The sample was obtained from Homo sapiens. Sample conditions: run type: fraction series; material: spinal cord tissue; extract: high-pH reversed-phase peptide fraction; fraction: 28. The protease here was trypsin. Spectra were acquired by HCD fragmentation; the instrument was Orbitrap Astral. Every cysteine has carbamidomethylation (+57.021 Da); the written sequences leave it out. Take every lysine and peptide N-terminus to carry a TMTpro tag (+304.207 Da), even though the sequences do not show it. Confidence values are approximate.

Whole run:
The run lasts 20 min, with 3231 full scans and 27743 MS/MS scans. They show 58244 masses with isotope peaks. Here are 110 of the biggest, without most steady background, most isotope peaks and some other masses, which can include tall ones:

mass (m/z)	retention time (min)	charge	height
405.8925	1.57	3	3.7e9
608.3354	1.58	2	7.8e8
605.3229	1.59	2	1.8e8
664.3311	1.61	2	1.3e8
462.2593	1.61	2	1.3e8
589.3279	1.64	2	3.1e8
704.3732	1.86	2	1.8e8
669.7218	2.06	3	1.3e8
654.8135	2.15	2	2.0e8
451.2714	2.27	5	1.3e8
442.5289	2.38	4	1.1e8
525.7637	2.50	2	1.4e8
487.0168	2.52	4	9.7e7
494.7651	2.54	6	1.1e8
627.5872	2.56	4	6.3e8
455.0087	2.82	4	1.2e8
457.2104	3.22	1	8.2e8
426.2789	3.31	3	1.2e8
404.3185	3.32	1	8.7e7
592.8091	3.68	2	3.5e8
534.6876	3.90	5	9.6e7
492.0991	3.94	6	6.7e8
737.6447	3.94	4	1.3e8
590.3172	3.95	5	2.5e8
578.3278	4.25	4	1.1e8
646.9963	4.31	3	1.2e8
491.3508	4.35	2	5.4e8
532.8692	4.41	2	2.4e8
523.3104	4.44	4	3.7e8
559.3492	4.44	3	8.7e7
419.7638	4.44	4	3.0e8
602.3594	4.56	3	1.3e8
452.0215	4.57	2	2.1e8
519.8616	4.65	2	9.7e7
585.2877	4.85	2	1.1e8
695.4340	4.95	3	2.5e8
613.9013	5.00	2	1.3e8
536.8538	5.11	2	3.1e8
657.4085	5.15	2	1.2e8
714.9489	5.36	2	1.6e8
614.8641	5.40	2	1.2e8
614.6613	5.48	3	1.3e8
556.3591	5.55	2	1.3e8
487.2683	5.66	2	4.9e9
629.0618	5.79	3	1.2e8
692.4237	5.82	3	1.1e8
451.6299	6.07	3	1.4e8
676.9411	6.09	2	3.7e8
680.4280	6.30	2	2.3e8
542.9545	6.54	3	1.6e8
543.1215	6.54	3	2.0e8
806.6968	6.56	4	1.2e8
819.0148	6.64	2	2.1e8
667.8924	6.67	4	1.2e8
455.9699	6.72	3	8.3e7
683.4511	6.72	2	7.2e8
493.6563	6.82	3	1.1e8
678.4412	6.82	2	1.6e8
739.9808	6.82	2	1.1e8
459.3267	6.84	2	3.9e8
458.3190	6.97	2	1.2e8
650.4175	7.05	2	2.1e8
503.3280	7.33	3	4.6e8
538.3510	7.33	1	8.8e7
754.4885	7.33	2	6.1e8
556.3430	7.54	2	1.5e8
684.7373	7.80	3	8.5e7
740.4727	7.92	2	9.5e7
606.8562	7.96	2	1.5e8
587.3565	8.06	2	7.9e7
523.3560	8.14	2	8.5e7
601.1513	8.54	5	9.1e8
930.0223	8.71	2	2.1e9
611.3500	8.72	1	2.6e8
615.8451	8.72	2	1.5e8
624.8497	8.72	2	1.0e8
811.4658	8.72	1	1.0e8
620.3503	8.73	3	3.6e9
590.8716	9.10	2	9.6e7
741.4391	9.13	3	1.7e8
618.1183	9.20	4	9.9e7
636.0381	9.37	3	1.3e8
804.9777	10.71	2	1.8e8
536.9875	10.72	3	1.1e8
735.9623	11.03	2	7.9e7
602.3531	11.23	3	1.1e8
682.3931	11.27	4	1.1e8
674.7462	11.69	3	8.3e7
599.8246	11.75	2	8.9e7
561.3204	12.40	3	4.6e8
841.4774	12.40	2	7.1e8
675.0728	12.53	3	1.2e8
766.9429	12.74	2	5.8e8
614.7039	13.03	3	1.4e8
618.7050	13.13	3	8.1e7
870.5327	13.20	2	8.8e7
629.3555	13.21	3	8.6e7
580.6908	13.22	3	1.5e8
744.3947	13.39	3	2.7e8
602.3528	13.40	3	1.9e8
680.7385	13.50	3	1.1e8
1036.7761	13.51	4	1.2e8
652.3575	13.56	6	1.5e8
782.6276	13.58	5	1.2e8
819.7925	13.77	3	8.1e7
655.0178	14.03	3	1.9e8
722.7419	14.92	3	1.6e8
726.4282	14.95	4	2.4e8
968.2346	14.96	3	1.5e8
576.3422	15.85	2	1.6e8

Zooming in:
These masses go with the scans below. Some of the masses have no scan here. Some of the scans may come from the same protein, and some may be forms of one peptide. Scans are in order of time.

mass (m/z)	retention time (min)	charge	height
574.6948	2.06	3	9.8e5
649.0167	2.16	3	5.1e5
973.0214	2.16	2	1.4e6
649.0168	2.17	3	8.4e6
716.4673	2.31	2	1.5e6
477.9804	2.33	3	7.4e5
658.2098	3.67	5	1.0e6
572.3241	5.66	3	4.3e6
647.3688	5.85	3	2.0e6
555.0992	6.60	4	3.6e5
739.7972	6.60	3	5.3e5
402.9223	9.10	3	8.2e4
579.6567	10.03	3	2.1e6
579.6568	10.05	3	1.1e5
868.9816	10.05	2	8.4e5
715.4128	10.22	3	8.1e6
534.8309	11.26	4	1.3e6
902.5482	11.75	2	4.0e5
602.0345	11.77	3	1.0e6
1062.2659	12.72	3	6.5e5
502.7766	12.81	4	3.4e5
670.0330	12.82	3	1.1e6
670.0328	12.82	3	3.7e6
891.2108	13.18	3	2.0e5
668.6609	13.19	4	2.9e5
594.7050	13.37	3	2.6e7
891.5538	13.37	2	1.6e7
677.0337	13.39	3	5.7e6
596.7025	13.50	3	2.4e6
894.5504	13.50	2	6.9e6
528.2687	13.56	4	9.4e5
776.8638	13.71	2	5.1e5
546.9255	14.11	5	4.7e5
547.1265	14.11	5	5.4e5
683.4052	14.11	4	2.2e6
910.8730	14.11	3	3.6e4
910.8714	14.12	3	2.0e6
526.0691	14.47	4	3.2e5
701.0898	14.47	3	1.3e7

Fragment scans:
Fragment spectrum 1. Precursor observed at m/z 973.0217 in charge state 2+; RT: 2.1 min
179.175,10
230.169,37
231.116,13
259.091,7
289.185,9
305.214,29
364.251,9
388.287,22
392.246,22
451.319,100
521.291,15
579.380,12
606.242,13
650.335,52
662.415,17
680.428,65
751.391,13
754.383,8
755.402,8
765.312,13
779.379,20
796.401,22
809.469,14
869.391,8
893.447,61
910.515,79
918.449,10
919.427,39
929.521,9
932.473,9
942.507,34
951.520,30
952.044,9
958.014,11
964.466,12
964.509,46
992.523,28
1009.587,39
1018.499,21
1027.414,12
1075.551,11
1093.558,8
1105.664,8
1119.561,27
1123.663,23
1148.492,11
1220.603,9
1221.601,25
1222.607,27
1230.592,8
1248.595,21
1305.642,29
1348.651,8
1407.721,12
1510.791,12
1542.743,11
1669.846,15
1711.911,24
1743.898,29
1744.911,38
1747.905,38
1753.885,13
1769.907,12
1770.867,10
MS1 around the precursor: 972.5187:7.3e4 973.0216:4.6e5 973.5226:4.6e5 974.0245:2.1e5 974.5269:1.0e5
Ions assigned: y(1) = 451.319, y(2) = 579.380, y(3) = 680.428, y(4) = 809.469, y(5) = 910.515, y(6) = 1009.587, b(1) = 392.246, b(2) = 521.291, b(3) = 650.335, b(4) = 779.379, y(3)-H2O = 662.415, b(5)-NH3 = 918.449, b(9)-NH3 = 1348.651, a(1) = 364.251, intact tag = 305.214
Suggested sequence: SEEERVTETQK via the M+1 peak, probability 90%
Protein: Radixin (RDX, P35241)

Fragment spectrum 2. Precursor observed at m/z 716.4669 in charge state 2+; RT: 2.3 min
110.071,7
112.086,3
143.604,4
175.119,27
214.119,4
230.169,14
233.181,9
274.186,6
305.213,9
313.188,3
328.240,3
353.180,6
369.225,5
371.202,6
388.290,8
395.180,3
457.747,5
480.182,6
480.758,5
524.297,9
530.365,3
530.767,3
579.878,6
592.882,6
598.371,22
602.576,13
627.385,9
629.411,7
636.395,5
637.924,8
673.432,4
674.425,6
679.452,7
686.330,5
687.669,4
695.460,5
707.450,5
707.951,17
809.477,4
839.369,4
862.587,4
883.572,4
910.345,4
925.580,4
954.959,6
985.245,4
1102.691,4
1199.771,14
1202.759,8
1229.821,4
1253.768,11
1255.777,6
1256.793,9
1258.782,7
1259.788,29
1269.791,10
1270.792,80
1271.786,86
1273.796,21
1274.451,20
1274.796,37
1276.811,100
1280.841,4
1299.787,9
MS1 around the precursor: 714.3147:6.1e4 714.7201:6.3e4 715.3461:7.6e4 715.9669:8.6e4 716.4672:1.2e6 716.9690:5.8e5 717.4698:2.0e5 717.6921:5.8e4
Ions assigned: y(1) = 175.119, y(2) = 274.186, y(5) = 598.371, b(5)++ = 579.878, b(6)++ = 629.411, y(3)-NH3 = 371.202, prec-NH3++ = 707.951, imm R-NH3 = 112.086, intact tag = 305.213
Suggested sequence: PKPINVR, probability 85%
Protein: Radixin (RDX, P35241) (or a close relative)

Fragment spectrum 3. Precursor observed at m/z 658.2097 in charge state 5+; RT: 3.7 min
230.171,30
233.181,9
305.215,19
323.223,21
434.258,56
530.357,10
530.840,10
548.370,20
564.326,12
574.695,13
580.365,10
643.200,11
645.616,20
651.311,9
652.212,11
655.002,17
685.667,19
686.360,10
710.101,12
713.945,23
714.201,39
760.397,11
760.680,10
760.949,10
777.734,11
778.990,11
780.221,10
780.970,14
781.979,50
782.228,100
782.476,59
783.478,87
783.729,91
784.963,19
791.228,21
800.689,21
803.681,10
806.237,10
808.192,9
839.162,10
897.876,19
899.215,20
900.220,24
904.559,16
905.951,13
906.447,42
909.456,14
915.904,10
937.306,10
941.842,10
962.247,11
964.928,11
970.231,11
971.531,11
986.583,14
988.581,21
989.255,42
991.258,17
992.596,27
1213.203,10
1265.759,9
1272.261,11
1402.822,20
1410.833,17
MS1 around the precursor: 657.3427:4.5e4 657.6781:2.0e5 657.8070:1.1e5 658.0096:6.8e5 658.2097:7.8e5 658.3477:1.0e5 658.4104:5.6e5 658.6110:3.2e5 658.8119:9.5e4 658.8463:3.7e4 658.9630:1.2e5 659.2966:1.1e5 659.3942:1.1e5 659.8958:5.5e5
Ions assigned: y(2) = 548.370, y(9)++ = 783.478, b(1) = 434.258, b(4)++ = 530.840, b(5)++ = 580.365, y(6)-NH3 = 1265.759, intact tag = 305.215
Suggested sequence: EPPKVEKPSVQSSKPK via the M+1 peak, probability 70%
Protein: Microtubule-associated protein 6 (MAP6, Q96JE9), if the peptide is right

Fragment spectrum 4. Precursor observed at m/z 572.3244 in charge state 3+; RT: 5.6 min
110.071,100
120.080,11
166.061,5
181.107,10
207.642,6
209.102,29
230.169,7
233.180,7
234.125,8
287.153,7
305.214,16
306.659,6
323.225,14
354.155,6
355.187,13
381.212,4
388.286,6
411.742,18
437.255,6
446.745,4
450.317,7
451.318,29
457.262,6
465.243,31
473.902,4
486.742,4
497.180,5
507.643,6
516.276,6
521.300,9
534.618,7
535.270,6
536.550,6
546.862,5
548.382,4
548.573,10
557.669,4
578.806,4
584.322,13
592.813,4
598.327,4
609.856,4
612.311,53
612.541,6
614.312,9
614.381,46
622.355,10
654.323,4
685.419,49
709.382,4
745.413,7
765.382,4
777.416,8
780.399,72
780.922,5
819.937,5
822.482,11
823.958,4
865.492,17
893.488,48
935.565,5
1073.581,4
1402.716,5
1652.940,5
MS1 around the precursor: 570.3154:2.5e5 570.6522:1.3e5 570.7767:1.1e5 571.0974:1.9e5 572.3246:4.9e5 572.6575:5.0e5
Ions assigned: y(1) = 451.318, y(2) = 614.381, y(3) = 685.419, y(4) = 822.482, y(4)++ = 411.742, y(5) = 935.565, b(1) = 465.243, b(2) = 612.311, b(4) = 780.399, b(5) = 893.488, a(2) = 584.322, a(5) = 865.492, int(HA-CO) = 181.107, int(HA) = 209.102, imm H = 110.071, imm F = 120.080, intact tag = 305.214
Suggested sequence: CFPAIHAYK, probability 99%
Protein: Choline transporter-like protein 2 (SLC44A2, Q8IWA5)

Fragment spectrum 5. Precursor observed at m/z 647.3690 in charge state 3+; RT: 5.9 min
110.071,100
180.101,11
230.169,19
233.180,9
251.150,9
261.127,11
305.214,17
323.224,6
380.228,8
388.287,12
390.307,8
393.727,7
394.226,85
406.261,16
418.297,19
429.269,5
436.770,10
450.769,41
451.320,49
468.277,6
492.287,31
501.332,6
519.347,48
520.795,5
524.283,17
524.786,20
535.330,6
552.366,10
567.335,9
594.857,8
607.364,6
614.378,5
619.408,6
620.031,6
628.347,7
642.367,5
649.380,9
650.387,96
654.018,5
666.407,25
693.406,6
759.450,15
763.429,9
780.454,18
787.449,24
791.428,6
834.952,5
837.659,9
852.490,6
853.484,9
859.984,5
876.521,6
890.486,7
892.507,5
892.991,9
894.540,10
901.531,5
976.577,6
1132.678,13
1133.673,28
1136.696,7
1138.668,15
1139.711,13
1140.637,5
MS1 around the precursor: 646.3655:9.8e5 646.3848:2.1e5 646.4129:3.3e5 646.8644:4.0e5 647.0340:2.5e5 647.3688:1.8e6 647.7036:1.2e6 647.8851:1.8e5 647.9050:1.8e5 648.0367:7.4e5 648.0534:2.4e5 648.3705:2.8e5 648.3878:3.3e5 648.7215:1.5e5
Ions assigned: y(1) = 451.320, y(2) = 552.366, y(3) = 666.407, y(4) = 780.454, y(6)++ = 520.795, b(1) = 406.261, b(2) = 519.347, b(3) = 650.387, b(4) = 787.449, b(4)++ = 394.226, b(5)++ = 450.769, b(6)++ = 524.283, y(3)-NH3 = 649.380, y(4)-NH3 = 763.429, y(5)-NH3 = 876.521, y(6)-CH4SO = 976.577, b(2)-H2O = 501.332, a(4) = 759.450, int(HL) = 251.150, int(LM[Oxidation]) = 261.127, imm H = 110.071, intact tag = 305.214, b(6)++ M+1 = 524.786
Suggested sequence: TIMHLM[Oxidation]INNTK, probability 99%
Protein: Dynamin-1 (DNM1, Q05193) (or a close relative)

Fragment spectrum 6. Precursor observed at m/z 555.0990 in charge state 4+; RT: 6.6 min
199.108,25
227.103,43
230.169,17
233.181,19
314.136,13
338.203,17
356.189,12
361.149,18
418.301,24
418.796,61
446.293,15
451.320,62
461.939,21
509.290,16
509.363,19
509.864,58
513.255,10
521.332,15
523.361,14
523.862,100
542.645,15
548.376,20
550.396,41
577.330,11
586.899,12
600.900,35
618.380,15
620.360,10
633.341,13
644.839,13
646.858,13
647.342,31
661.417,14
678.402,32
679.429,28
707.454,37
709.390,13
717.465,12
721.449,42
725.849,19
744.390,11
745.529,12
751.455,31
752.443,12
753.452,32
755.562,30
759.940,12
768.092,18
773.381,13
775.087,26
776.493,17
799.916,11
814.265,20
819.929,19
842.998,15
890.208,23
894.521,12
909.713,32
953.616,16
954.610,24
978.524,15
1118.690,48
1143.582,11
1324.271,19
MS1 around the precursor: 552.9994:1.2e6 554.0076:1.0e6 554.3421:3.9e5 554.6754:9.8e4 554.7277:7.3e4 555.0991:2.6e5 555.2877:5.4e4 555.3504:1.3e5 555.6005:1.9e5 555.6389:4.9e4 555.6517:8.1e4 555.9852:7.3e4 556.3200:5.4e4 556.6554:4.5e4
Ions assigned: y(1) = 451.320, y(3) = 679.429, y(4) = 776.493, y(7)++ = 509.290, b(2)++ = 418.796, b(4)++ = 523.862, b(6)++ = 600.900, b(9)++ = 721.449, y(3)-H2O = 661.417, y(9)-H2O++ = 577.330, int(SPE) = 314.136
Suggested sequence: KVPLPGPGSPEVK, probability 99%
Protein: Caskin-1 (CASKIN1, Q8WXD9)

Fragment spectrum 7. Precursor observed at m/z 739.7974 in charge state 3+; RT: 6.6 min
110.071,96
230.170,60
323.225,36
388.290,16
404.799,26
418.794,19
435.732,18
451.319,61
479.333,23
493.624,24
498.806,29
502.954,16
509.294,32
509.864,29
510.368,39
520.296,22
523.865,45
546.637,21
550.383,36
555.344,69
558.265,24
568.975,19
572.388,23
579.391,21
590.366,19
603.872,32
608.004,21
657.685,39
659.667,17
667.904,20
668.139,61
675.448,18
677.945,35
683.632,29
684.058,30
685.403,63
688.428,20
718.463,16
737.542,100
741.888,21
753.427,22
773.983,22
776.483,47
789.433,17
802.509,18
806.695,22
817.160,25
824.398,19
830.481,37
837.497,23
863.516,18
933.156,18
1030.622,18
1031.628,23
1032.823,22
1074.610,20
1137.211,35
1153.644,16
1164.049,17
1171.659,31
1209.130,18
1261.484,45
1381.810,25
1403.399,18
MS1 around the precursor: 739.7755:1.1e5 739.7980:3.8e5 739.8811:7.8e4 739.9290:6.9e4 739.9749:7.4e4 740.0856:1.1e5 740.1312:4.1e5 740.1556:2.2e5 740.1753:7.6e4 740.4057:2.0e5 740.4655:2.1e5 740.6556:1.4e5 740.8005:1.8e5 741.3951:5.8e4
The same neutral mass as scan 6, in a different charge state and at about the same time. Shared peaks include scan 6's b(2)++, b(4)++, y(1), y(4) and y(7)++.
Ions assigned: y(1) = 451.319, y(2) = 550.383, y(4) = 776.483, y(5) = 863.516, y(7)++ = 509.294, y(8) = 1074.610, y(9) = 1171.659, y(11) = 1381.810, b(2)++ = 418.794, b(4)++ = 523.865, b(5)++ = 572.388, b(8)++ = 677.945, y(9)-H2O = 1153.644
Suggested sequence: KVPLPGPGSPEVK, probability 99%
Protein: Caskin-1 (CASKIN1, Q8WXD9)

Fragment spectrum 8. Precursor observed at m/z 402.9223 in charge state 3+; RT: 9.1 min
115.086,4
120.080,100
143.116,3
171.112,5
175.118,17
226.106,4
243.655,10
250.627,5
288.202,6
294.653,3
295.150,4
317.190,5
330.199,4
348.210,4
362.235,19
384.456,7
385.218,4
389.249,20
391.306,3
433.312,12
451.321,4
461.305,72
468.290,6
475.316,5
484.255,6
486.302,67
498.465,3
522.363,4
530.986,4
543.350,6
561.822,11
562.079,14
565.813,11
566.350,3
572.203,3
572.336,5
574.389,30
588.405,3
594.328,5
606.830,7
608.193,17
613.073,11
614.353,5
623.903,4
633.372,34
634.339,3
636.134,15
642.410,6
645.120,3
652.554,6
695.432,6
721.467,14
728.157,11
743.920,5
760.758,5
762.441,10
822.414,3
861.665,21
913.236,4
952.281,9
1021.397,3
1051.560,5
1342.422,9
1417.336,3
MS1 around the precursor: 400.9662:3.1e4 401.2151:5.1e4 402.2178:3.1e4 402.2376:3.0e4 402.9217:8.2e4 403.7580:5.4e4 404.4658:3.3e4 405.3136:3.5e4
Ions assigned: y(1) = 175.118, y(2) = 288.202, y(3) = 389.249, y(4) = 486.302, y(4)++ = 243.655, y(5) = 633.372, y(5)++ = 317.190, b(1) = 362.235, b(2) = 461.305, b(3) = 574.389, b(4) = 721.467, y(4)-H2O = 468.290, a(2) = 433.312, imm F = 120.080
Suggested sequence: GVIFPTLR, probability 99%
Protein: Adenylate cyclase type 8 (ADCY8, P40145)

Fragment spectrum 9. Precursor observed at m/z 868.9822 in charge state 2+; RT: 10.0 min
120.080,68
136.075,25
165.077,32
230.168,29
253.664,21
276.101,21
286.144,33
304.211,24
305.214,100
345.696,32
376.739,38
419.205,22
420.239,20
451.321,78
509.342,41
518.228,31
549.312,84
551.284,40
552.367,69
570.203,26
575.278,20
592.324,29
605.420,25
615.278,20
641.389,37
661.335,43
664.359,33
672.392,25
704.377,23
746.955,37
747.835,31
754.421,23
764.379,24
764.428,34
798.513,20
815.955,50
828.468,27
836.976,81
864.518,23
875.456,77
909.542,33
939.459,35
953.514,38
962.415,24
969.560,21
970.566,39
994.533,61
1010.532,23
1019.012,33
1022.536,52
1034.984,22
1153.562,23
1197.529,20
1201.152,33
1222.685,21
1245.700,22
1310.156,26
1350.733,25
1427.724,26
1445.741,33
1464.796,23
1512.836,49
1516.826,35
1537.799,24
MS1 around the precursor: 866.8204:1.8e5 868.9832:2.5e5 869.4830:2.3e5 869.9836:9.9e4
Ions assigned: y(1) = 451.321, y(2) = 552.367, y(4) = 798.513, b(1) = 420.239, b(2) = 551.284, b(3) = 664.359, b(5) = 939.459, y(5)-NH3 = 909.542, b(5)-CH4SO = 875.456, b(6)-CH4SO = 1022.536, prec-CH4SO++ = 836.976, imm F = 120.080, intact tag = 305.214
Suggested sequence: DMLM[Oxidation]QFVTK, probability 99%
Protein: Dynamin-1 (DNM1, Q05193)

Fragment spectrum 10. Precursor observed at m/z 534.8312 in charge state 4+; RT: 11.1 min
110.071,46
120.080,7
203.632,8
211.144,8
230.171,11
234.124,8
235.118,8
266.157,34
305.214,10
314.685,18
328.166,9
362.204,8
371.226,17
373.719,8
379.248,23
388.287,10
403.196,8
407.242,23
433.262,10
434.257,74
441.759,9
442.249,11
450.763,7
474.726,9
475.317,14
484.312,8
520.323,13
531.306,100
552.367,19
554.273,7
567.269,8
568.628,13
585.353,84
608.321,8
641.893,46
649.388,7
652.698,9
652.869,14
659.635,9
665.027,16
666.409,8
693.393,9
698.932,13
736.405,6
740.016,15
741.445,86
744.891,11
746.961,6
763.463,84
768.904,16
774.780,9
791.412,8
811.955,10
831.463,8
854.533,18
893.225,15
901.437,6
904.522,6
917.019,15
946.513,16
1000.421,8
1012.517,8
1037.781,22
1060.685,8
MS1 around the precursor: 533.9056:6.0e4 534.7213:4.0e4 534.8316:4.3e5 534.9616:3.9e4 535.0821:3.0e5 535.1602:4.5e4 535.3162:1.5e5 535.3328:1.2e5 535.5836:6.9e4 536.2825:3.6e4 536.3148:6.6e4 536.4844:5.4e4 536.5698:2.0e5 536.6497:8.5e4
Ions assigned: y(2) = 552.367, y(3) = 666.409, y(4) = 763.463, y(5)++ = 450.763, y(8)++ = 585.353, y(9)++ = 641.893, b(1) = 434.257, b(2) = 531.306, b(4) = 741.445, b(5) = 854.533, y(3)-NH3 = 649.388, y(4)-NH3++ = 373.719, y(5)-H2O++ = 441.759, y(5)-NH3++ = 442.249, int(PL) = 211.144, int(HP) = 235.118, int(GVLH) = 407.242, imm H = 110.071, intact tag = 305.214
Suggested sequence: EPPLLLGVLHPNTK, probability 99%
Protein: Adipocyte plasma membrane-associated protein (APMAP, Q9HDC9)

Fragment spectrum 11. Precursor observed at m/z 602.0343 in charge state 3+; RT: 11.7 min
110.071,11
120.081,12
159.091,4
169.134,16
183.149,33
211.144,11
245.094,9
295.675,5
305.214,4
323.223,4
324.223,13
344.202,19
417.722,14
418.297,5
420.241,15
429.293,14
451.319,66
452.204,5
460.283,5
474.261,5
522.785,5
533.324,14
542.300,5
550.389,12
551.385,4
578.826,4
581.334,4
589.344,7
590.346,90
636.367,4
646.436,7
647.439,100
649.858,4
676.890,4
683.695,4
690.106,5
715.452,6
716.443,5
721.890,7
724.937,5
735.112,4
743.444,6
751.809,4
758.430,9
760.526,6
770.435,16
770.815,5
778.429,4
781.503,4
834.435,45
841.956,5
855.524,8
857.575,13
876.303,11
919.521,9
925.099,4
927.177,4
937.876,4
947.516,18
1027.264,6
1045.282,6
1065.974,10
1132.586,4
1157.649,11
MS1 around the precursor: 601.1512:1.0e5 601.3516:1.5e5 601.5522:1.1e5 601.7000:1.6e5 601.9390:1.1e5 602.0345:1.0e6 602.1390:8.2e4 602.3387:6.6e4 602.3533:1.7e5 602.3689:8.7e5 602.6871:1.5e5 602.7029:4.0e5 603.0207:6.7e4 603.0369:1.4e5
Ions assigned: y(1) = 451.319, y(2) = 550.389, y(3) = 647.439, y(3)++ = 324.223, y(4) = 760.526, y(5) = 857.575, y(5)++ = 429.293, b(1) = 420.241, b(2) = 533.324, b(3) = 590.346, b(5) = 834.435, b(6) = 947.516, b(8) = 1157.649, b(5)-CH4SO = 770.435, a(6) = 919.521, int(IP-CO) = 183.149, int(IP) = 211.144, int(PM[Oxidation]) = 245.094, intact tag = 305.214
Suggested sequence: DLGPM[Oxidation]IPLPVK, probability 99%
Protein: Microtubule-associated protein 6 (MAP6, Q96JE9)

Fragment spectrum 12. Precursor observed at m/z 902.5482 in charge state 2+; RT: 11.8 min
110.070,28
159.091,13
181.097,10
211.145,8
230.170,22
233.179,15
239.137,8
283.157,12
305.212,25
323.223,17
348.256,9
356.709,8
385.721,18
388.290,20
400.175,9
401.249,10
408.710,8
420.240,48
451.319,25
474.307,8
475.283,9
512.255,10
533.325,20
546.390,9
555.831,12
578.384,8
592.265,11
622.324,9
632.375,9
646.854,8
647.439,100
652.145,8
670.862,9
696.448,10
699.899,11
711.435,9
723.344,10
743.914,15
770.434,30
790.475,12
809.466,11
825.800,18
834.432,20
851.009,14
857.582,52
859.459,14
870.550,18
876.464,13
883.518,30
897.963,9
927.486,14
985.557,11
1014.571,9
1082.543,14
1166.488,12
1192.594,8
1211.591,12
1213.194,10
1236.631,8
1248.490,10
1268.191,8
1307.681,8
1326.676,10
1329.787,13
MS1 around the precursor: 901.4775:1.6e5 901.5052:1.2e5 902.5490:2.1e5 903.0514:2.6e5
The same neutral mass as scan 11, at another charge and at about the same time. Recurring here: scan 11's b(1), b(2), b(5), y(1), y(3) and y(5).
Ions assigned: y(1) = 451.319, y(3) = 647.439, y(5) = 857.582, b(1) = 420.240, b(2) = 533.325, b(5) = 834.432, b(5)-CH4SO = 770.434, b(6)-CH4SO = 883.518, prec-CH4SO++ = 870.550, intact tag = 305.212
Suggested sequence: DLGPM[Oxidation]IPLPVK, probability 99%
Protein: Microtubule-associated protein 6 (MAP6, Q96JE9)

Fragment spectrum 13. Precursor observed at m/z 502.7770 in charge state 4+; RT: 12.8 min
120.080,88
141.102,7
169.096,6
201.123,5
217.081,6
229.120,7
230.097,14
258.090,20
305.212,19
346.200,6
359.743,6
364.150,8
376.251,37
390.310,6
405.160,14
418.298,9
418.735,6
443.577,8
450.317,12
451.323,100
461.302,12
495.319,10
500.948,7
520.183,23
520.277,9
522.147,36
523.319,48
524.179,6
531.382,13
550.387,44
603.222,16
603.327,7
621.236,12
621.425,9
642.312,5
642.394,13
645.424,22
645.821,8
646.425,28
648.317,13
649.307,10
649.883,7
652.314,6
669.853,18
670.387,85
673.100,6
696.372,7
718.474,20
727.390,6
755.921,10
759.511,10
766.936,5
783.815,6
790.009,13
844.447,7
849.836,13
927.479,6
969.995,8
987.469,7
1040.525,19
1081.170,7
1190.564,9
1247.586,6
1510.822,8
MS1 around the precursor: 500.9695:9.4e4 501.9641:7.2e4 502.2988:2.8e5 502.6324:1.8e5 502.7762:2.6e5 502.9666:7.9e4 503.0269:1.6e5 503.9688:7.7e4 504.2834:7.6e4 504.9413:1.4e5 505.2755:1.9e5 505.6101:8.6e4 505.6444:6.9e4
Ions assigned: y(1) = 451.323, y(2) = 550.387, y(3) = 621.425, y(4) = 718.474, y(4)++ = 359.743, y(9)++ = 669.853, b(1) = 376.251, b(2) = 523.319, b(3) = 670.387, b(5) = 927.479, a(2) = 495.319, a(3) = 642.394, int(PA-CO) = 141.102, int(PA) = 169.096, int(DT) = 217.081, int(PC-CO) = 230.097, int(PC) = 258.090, int(FDT) = 364.150, int(FPC) = 405.160, int(PCFD) = 520.183, int(CFDT) = 524.179, int(PCFDT) = 621.236, imm F = 120.080, intact tag = 305.212
Suggested sequence: AFFPCFDTPAVK, probability 99%
Protein: Aminopeptidase B (RNPEP, Q9H4A4)

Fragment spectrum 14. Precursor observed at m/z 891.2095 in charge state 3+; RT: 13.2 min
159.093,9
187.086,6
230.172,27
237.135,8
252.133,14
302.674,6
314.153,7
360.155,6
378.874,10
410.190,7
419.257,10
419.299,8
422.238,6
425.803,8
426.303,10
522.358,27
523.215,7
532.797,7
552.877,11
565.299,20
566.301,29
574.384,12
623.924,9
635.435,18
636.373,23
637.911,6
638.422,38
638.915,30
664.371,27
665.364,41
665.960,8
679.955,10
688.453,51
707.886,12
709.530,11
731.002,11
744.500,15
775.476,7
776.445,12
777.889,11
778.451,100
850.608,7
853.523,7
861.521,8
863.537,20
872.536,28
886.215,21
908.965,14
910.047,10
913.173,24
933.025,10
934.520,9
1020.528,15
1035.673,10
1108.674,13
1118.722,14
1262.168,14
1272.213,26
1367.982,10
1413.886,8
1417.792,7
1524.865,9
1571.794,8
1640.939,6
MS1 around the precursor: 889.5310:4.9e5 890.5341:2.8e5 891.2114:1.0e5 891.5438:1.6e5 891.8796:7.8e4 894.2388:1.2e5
Ions assigned: y(2) = 522.358, y(3) = 635.435, y(11) = 1524.865, b(2) = 850.608, b(2)++ = 425.803, b(5)++ = 574.384, b(6)++ = 638.422, b(8)++ = 744.500, b(11)-H2O++ = 910.047, a(1) = 709.530
Suggested sequence: KLTPVQVLEYGEAIAK, probability 90%
Protein: Sorbin and SH3 domain-containing protein 1 (SORBS1, Q9BX66)

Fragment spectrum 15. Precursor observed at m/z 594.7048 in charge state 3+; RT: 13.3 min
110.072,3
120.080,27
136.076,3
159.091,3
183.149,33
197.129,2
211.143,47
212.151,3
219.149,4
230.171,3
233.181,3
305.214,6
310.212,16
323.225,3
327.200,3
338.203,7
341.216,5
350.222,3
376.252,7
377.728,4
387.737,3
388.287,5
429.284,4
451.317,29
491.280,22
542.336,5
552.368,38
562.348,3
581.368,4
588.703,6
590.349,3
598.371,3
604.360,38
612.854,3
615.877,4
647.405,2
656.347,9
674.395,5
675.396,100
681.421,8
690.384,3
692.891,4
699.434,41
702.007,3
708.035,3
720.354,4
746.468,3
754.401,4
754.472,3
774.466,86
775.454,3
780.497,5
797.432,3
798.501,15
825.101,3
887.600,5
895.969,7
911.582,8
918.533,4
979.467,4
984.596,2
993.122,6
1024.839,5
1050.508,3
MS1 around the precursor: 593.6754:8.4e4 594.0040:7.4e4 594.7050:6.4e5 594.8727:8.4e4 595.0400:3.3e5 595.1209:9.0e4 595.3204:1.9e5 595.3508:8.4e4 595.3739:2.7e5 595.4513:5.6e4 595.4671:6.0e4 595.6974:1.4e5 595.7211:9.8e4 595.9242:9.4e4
Ions assigned: y(1) = 451.317, y(2) = 552.368, y(3) = 699.434, y(3)++ = 350.222, y(4) = 798.501, y(5) = 911.582, b(1) = 376.252, b(2) = 491.280, b(3) = 604.360, b(4) = 675.396, b(5) = 774.466, b(7) = 984.596, y(3)-H2O = 681.421, y(3)-H2O++ = 341.216, y(4)-H2O = 780.497, y(8)-NH3++ = 581.368, a(4) = 647.405, a(5) = 746.468, prec-H2O+++ = 588.703, int(PL-CO) = 183.149, int(VP) = 197.129, int(PL) = 211.143, int(VPL) = 310.212, imm F = 120.080, intact tag = 305.214
Suggested sequence: ADIAVPLVFTK, probability 99%
Protein: Microtubule-associated protein 6 (MAP6, Q96JE9)

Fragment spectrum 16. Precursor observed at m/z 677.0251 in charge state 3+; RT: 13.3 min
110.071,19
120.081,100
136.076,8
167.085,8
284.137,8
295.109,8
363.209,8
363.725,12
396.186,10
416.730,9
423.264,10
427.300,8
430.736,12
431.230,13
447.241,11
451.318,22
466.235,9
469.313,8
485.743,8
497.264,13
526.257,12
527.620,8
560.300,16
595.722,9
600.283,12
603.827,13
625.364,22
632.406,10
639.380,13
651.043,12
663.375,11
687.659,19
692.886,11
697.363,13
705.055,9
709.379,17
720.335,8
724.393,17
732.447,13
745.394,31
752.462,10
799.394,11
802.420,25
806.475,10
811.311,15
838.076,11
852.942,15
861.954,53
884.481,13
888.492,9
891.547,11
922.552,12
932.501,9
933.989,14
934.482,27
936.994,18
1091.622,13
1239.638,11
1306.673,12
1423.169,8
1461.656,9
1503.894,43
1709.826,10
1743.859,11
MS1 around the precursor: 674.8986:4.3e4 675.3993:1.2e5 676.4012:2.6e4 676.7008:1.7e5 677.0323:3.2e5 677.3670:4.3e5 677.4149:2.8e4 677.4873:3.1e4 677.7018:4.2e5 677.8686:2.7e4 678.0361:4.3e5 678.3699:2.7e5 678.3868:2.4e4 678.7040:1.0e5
Ions assigned: no assignments
Suggested sequence: unknown

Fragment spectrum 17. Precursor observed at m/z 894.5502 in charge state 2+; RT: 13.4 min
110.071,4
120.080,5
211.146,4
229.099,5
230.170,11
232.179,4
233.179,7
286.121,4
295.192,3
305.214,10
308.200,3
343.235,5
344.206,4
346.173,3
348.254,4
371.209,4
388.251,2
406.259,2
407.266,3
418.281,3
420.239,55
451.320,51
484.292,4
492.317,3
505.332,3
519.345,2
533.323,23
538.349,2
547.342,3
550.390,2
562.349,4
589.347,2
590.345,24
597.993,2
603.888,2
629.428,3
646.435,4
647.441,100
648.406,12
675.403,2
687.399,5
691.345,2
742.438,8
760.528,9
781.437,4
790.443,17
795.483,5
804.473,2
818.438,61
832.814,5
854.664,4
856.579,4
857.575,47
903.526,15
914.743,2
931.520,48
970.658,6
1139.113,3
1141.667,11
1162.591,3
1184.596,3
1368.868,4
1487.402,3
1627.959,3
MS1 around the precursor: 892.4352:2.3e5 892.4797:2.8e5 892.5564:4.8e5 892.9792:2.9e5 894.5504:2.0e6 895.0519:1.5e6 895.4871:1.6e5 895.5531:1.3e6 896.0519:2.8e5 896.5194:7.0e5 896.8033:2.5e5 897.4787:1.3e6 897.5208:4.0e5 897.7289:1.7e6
Relative to scan 11, this peptide measures about 16.00 Da lighter. The peaks in common include scan 11's b(1), b(2), b(3), y(1), y(2), y(3), y(4) and y(5). Moved by the same mass: scan 11's b(5) to 818.438, b(6) to 931.520, b(8) to 1141.667.
Ions assigned: y(1) = 451.320, y(2) = 550.390, y(3) = 647.441, y(4) = 760.528, y(5) = 857.575, y(6) = 970.658, y(10) = 1368.868, b(1) = 420.239, b(2) = 533.323, b(3) = 590.345, b(4) = 687.399, b(5) = 818.438, b(6) = 931.520, b(8) = 1141.667, y(3)-H2O = 629.428, a(2) = 505.332, a(3) = 562.349, a(5) = 790.443, a(6) = 903.526, int(IP) = 211.146, int(PM) = 229.099, int(GPM) = 286.121, int(PLPV) = 407.266, intact tag = 305.214
Suggested sequence: DLGPMIPLPVK, probability 99%
Protein: Microtubule-associated protein 6 (MAP6, Q96JE9)

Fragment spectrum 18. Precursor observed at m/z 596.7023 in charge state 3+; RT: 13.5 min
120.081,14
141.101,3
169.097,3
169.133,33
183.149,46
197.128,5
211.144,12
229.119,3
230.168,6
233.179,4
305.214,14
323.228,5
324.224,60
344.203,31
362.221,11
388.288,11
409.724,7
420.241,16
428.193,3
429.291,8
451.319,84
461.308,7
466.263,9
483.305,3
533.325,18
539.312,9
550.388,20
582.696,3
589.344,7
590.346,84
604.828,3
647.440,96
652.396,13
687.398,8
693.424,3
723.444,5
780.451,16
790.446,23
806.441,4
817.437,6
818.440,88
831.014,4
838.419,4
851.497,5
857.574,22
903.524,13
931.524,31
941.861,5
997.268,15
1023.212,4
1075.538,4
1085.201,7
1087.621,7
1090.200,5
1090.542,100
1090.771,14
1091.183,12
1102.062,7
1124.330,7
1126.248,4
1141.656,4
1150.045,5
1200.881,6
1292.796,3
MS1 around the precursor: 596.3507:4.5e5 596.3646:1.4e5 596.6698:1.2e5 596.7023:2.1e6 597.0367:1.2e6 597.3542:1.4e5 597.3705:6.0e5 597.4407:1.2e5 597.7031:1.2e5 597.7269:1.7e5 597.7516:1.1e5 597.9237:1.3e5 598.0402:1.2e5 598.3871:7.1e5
The same neutral mass as scan 17, at another charge and at about the same time. The peaks in common include scan 17's b(4), b(5), b(6), b(8), y(1), y(2), y(3) and y(5).
Ions assigned: y(1) = 451.319, y(2) = 550.388, y(3) = 647.440, y(3)++ = 324.224, y(5) = 857.574, y(5)++ = 429.291, b(1) = 420.241, b(2) = 533.325, b(3) = 590.346, b(4) = 687.398, b(5) = 818.440, b(6) = 931.524, b(8) = 1141.656, a(5) = 790.446, a(6) = 903.524, int(PV-CO) = 169.133, int(IP-CO) = 183.149, int(PV) = 197.128, int(IP) = 211.144, intact tag = 305.214
Suggested sequence: DLGPMIPLPVK, probability 99%
Protein: Microtubule-associated protein 6 (MAP6, Q96JE9)

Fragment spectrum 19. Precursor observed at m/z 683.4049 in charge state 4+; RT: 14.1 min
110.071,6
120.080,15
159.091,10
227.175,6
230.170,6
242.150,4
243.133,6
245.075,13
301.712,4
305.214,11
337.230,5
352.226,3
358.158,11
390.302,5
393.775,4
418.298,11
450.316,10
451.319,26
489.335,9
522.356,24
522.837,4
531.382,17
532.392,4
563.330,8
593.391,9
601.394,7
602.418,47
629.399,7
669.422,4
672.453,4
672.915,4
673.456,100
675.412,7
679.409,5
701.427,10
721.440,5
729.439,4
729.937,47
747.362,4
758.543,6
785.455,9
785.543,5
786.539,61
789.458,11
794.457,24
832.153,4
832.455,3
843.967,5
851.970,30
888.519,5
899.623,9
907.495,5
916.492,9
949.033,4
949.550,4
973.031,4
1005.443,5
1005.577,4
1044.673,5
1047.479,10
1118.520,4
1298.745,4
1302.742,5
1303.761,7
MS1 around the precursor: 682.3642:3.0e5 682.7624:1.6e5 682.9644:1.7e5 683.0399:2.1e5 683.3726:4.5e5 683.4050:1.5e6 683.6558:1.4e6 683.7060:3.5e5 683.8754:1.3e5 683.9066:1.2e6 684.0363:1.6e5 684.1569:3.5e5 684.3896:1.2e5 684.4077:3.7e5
Ions assigned: y(1) = 451.319, y(2) = 522.356, y(3) = 593.391, y(7) = 1044.673, y(7)++ = 522.837, y(9)++ = 629.399, y(10)++ = 672.915, y(11)++ = 701.427, y(12)++ = 729.937, y(13)++ = 794.457, y(14)++ = 851.970, y(15)++ = 916.492, y(16)++ = 973.031, b(1) = 418.298, b(2) = 531.382, b(3) = 602.418, b(4) = 673.456, b(5) = 786.539, b(6) = 899.623, b(14)++ = 843.967, b(16)++ = 949.033, b(17)++ = 1005.577, y(13)-H2O++ = 785.455, y(15)-H2O++ = 907.495, a(1) = 390.302, a(5) = 758.543, int(LL) = 227.175, int(LQ) = 242.150, int(LE) = 243.133, int(ED) = 245.075, int(LED) = 358.158, intact tag = 305.214
Suggested sequence: LLAALLEDEGGSGRPLLQAAK, probability 99%
Protein: Talin-1 (TLN1, Q9Y490)

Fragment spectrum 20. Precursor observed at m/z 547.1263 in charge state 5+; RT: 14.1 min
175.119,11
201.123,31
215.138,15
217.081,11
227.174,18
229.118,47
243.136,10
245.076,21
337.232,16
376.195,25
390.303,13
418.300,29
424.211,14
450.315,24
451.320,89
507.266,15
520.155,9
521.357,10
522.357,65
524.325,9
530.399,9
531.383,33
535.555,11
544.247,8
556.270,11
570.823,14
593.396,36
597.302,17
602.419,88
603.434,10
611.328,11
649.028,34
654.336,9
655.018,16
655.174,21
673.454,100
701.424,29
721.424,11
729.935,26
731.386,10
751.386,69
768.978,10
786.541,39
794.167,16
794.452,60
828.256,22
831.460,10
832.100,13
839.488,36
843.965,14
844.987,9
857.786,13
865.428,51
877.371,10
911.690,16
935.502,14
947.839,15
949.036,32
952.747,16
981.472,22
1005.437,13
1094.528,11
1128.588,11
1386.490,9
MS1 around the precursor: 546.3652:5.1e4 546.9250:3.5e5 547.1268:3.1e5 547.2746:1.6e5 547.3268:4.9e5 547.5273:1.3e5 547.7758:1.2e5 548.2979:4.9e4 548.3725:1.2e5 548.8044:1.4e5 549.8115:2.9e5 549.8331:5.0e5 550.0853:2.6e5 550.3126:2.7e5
Ions assigned: y(1) = 451.320, y(2) = 522.357, y(3) = 593.396, y(11)++ = 701.424, y(12)++ = 729.935, y(13)++ = 794.452, y(15)+++ = 611.328, y(16)+++ = 649.028, b(1) = 418.300, b(2) = 531.383, b(3) = 602.419, b(4) = 673.454, b(5) = 786.541, b(14)++ = 843.965, b(16)++ = 949.036, y(12)-NH3++ = 721.424, a(1) = 390.303, int(ED-CO) = 217.081, int(LL) = 227.174, int(ED) = 245.076
Suggested sequence: LLAALLEDEGGSGRPLLQAAK via the M+1 peak, probability 99%
Protein: Talin-1 (TLN1, Q9Y490)

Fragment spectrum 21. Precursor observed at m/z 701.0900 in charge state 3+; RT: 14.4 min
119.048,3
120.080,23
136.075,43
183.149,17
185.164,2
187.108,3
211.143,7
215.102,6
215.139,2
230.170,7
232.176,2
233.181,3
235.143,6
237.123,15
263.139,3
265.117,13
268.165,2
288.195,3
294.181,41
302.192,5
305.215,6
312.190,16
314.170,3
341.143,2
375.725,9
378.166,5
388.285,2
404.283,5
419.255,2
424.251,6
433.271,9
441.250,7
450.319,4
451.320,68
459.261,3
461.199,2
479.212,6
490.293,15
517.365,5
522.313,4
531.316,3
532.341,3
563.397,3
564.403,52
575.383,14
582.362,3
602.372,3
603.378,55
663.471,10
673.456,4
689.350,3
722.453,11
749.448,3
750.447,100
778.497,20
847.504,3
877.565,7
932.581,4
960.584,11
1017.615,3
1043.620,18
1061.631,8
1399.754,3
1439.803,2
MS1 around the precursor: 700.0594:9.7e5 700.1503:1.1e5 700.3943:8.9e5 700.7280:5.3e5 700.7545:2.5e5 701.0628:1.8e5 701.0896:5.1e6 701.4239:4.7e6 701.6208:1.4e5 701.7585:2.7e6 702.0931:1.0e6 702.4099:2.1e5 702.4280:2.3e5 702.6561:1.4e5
Ions assigned: y(1) = 451.320, y(2) = 564.403, y(3) = 663.471, y(4) = 778.497, y(5) = 877.565, b(1) = 433.271, b(2) = 490.293, b(3) = 603.378, b(4) = 750.447, b(5) = 847.504, b(6) = 960.584, b(7) = 1061.631, b(7)-H2O = 1043.620, a(3) = 575.383, a(4) = 722.453, a(6) = 932.581, int(PI-CO) = 183.149, int(VD-CO) = 187.108, int(PI) = 211.143, int(VD) = 215.102, int(IT) = 215.139, int(YV-CO) = 235.143, int(TY-CO) = 237.123, int(YV) = 263.139, int(TY) = 265.117, int(PIT-H2O) = 294.181, int(PIT) = 312.190, int(VDV) = 314.170, int(YVD) = 378.166, int(FPIT) = 459.261, int(TYVD) = 479.212, int(PITYVD) = 689.350, imm F = 120.080, imm Y = 136.075, intact tag = 305.215
Suggested sequence: QGIFPITYVDVIK, probability 99%
Protein: Sorbin and SH3 domain-containing protein 1 (SORBS1, Q9BX66)

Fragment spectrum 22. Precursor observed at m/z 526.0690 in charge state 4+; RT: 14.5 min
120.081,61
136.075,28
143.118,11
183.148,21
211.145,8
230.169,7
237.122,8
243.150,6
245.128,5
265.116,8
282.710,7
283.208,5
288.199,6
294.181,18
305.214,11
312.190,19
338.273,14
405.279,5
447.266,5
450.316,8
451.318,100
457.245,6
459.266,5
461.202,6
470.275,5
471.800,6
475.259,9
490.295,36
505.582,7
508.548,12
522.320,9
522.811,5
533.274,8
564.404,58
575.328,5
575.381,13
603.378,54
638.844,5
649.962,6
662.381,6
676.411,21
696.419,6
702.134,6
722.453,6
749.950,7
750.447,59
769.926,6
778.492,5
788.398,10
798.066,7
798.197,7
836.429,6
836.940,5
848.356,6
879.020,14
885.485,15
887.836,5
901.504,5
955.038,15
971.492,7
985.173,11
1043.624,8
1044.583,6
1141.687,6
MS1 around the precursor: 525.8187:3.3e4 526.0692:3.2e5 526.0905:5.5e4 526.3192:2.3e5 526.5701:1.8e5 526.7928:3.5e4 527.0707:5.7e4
Same neutral mass as scan 21, in a different charge state and at about the same time. The peaks in common include scan 21's b(2), b(3), b(4), y(1), y(2) and y(4).
Ions assigned: y(1) = 451.318, y(2) = 564.404, y(2)++ = 282.710, y(4) = 778.492, y(7) = 1141.687, y(9)++ = 676.411, y(10)++ = 749.950, b(2) = 490.295, b(3) = 603.378, b(4) = 750.447, b(7)-H2O = 1043.624, a(1) = 405.279, a(3) = 575.381, a(4) = 722.453, int(PI-CO) = 183.148, int(PI) = 211.145, int(FP) = 245.128, int(PIT-H2O) = 294.181, int(PIT) = 312.190, int(PITY) = 475.259, imm F = 120.081, imm Y = 136.075, intact tag = 305.214
Suggested sequence: QGIFPITYVDVIK, probability 99%
Protein: Sorbin and SH3 domain-containing protein 1 (SORBS1, Q9BX66)

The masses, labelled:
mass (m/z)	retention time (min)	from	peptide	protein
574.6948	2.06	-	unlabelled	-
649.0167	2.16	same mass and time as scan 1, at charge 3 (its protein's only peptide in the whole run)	SEEERVTETQK via the M+1 peak	RDX (rests on one peptide)
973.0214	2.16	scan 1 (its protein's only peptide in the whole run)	SEEERVTETQK via the M+1 peak	RDX (rests on one peptide)
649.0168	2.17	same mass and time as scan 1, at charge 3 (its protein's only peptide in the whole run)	SEEERVTETQK via the M+1 peak	RDX (rests on one peptide)
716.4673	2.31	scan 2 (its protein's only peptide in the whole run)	PKPINVR	RDX (or a close relative) (rests on one peptide)
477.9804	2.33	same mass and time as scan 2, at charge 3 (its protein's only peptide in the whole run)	PKPINVR	RDX (or a close relative) (rests on one peptide)
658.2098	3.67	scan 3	EPPKVEKPSVQSSKPK via the M+1 peak (uncertain)	MAP6, if the peptide is right
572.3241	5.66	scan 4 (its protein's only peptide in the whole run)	CFPAIHAYK	SLC44A2 (rests on one peptide)
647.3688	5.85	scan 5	TIMHLM[Oxidation]INNTK	DNM1 (or a close relative)
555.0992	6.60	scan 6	KVPLPGPGSPEVK	CASKIN1
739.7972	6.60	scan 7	KVPLPGPGSPEVK	CASKIN1
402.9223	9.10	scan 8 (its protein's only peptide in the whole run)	GVIFPTLR	ADCY8 (rests on one peptide)
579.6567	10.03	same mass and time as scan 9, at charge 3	DMLM[Oxidation]QFVTK	DNM1
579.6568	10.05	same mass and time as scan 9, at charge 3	DMLM[Oxidation]QFVTK	DNM1
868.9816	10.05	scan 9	DMLM[Oxidation]QFVTK	DNM1
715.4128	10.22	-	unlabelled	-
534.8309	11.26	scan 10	EPPLLLGVLHPNTK	APMAP
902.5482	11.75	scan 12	DLGPM[Oxidation]IPLPVK	MAP6
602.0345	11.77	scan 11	DLGPM[Oxidation]IPLPVK	MAP6
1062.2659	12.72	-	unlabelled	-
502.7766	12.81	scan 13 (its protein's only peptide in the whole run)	AFFPCFDTPAVK	RNPEP (rests on one peptide)
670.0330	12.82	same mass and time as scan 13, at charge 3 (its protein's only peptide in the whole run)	AFFPCFDTPAVK	RNPEP (rests on one peptide)
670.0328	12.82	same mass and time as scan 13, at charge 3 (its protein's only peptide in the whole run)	AFFPCFDTPAVK	RNPEP (rests on one peptide)
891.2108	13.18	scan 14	KLTPVQVLEYGEAIAK	SORBS1
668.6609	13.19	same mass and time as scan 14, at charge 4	KLTPVQVLEYGEAIAK	SORBS1
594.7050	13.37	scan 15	ADIAVPLVFTK	MAP6
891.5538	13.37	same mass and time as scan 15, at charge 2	ADIAVPLVFTK	MAP6
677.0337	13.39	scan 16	unlabelled	-
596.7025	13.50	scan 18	DLGPMIPLPVK	MAP6
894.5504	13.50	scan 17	DLGPMIPLPVK	MAP6
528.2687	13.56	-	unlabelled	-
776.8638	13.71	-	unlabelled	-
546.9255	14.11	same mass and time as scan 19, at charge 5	LLAALLEDEGGSGRPLLQAAK	TLN1
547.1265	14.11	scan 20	LLAALLEDEGGSGRPLLQAAK via the M+1 peak	TLN1
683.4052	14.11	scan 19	LLAALLEDEGGSGRPLLQAAK	TLN1
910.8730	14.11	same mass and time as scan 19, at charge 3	LLAALLEDEGGSGRPLLQAAK	TLN1
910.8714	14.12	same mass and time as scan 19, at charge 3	LLAALLEDEGGSGRPLLQAAK	TLN1
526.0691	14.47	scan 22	QGIFPITYVDVIK	SORBS1
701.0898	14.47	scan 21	QGIFPITYVDVIK	SORBS1

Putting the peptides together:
- Scans 1 and 2: 2 peptides of Radixin (RDX, P35241). These scans cover residues 2-8 and 510-520 of its 583 residues. 1 of the peptides could also come from a close relative.
- Scans 5 and 9: 2 peptides of Dynamin-1 (DNM1, Q05193). These scans cover residues 158-166 and 684-694 of its 864 residues. 1 of the peptides could also come from a close relative.
- Scans 11, 12, 15, 17 and 18: 2 peptides of Microtubule-associated protein 6 (MAP6, Q96JE9). These scans cover residues 22-32 and 495-505 of its 813 residues. Scan 3 may belong here too.
- Scans 14, 21 and 22: 2 peptides of Sorbin and SH3 domain-containing protein 1 (SORBS1, Q9BX66). These scans cover residues 860-875 and 915-927 of its 1292 residues.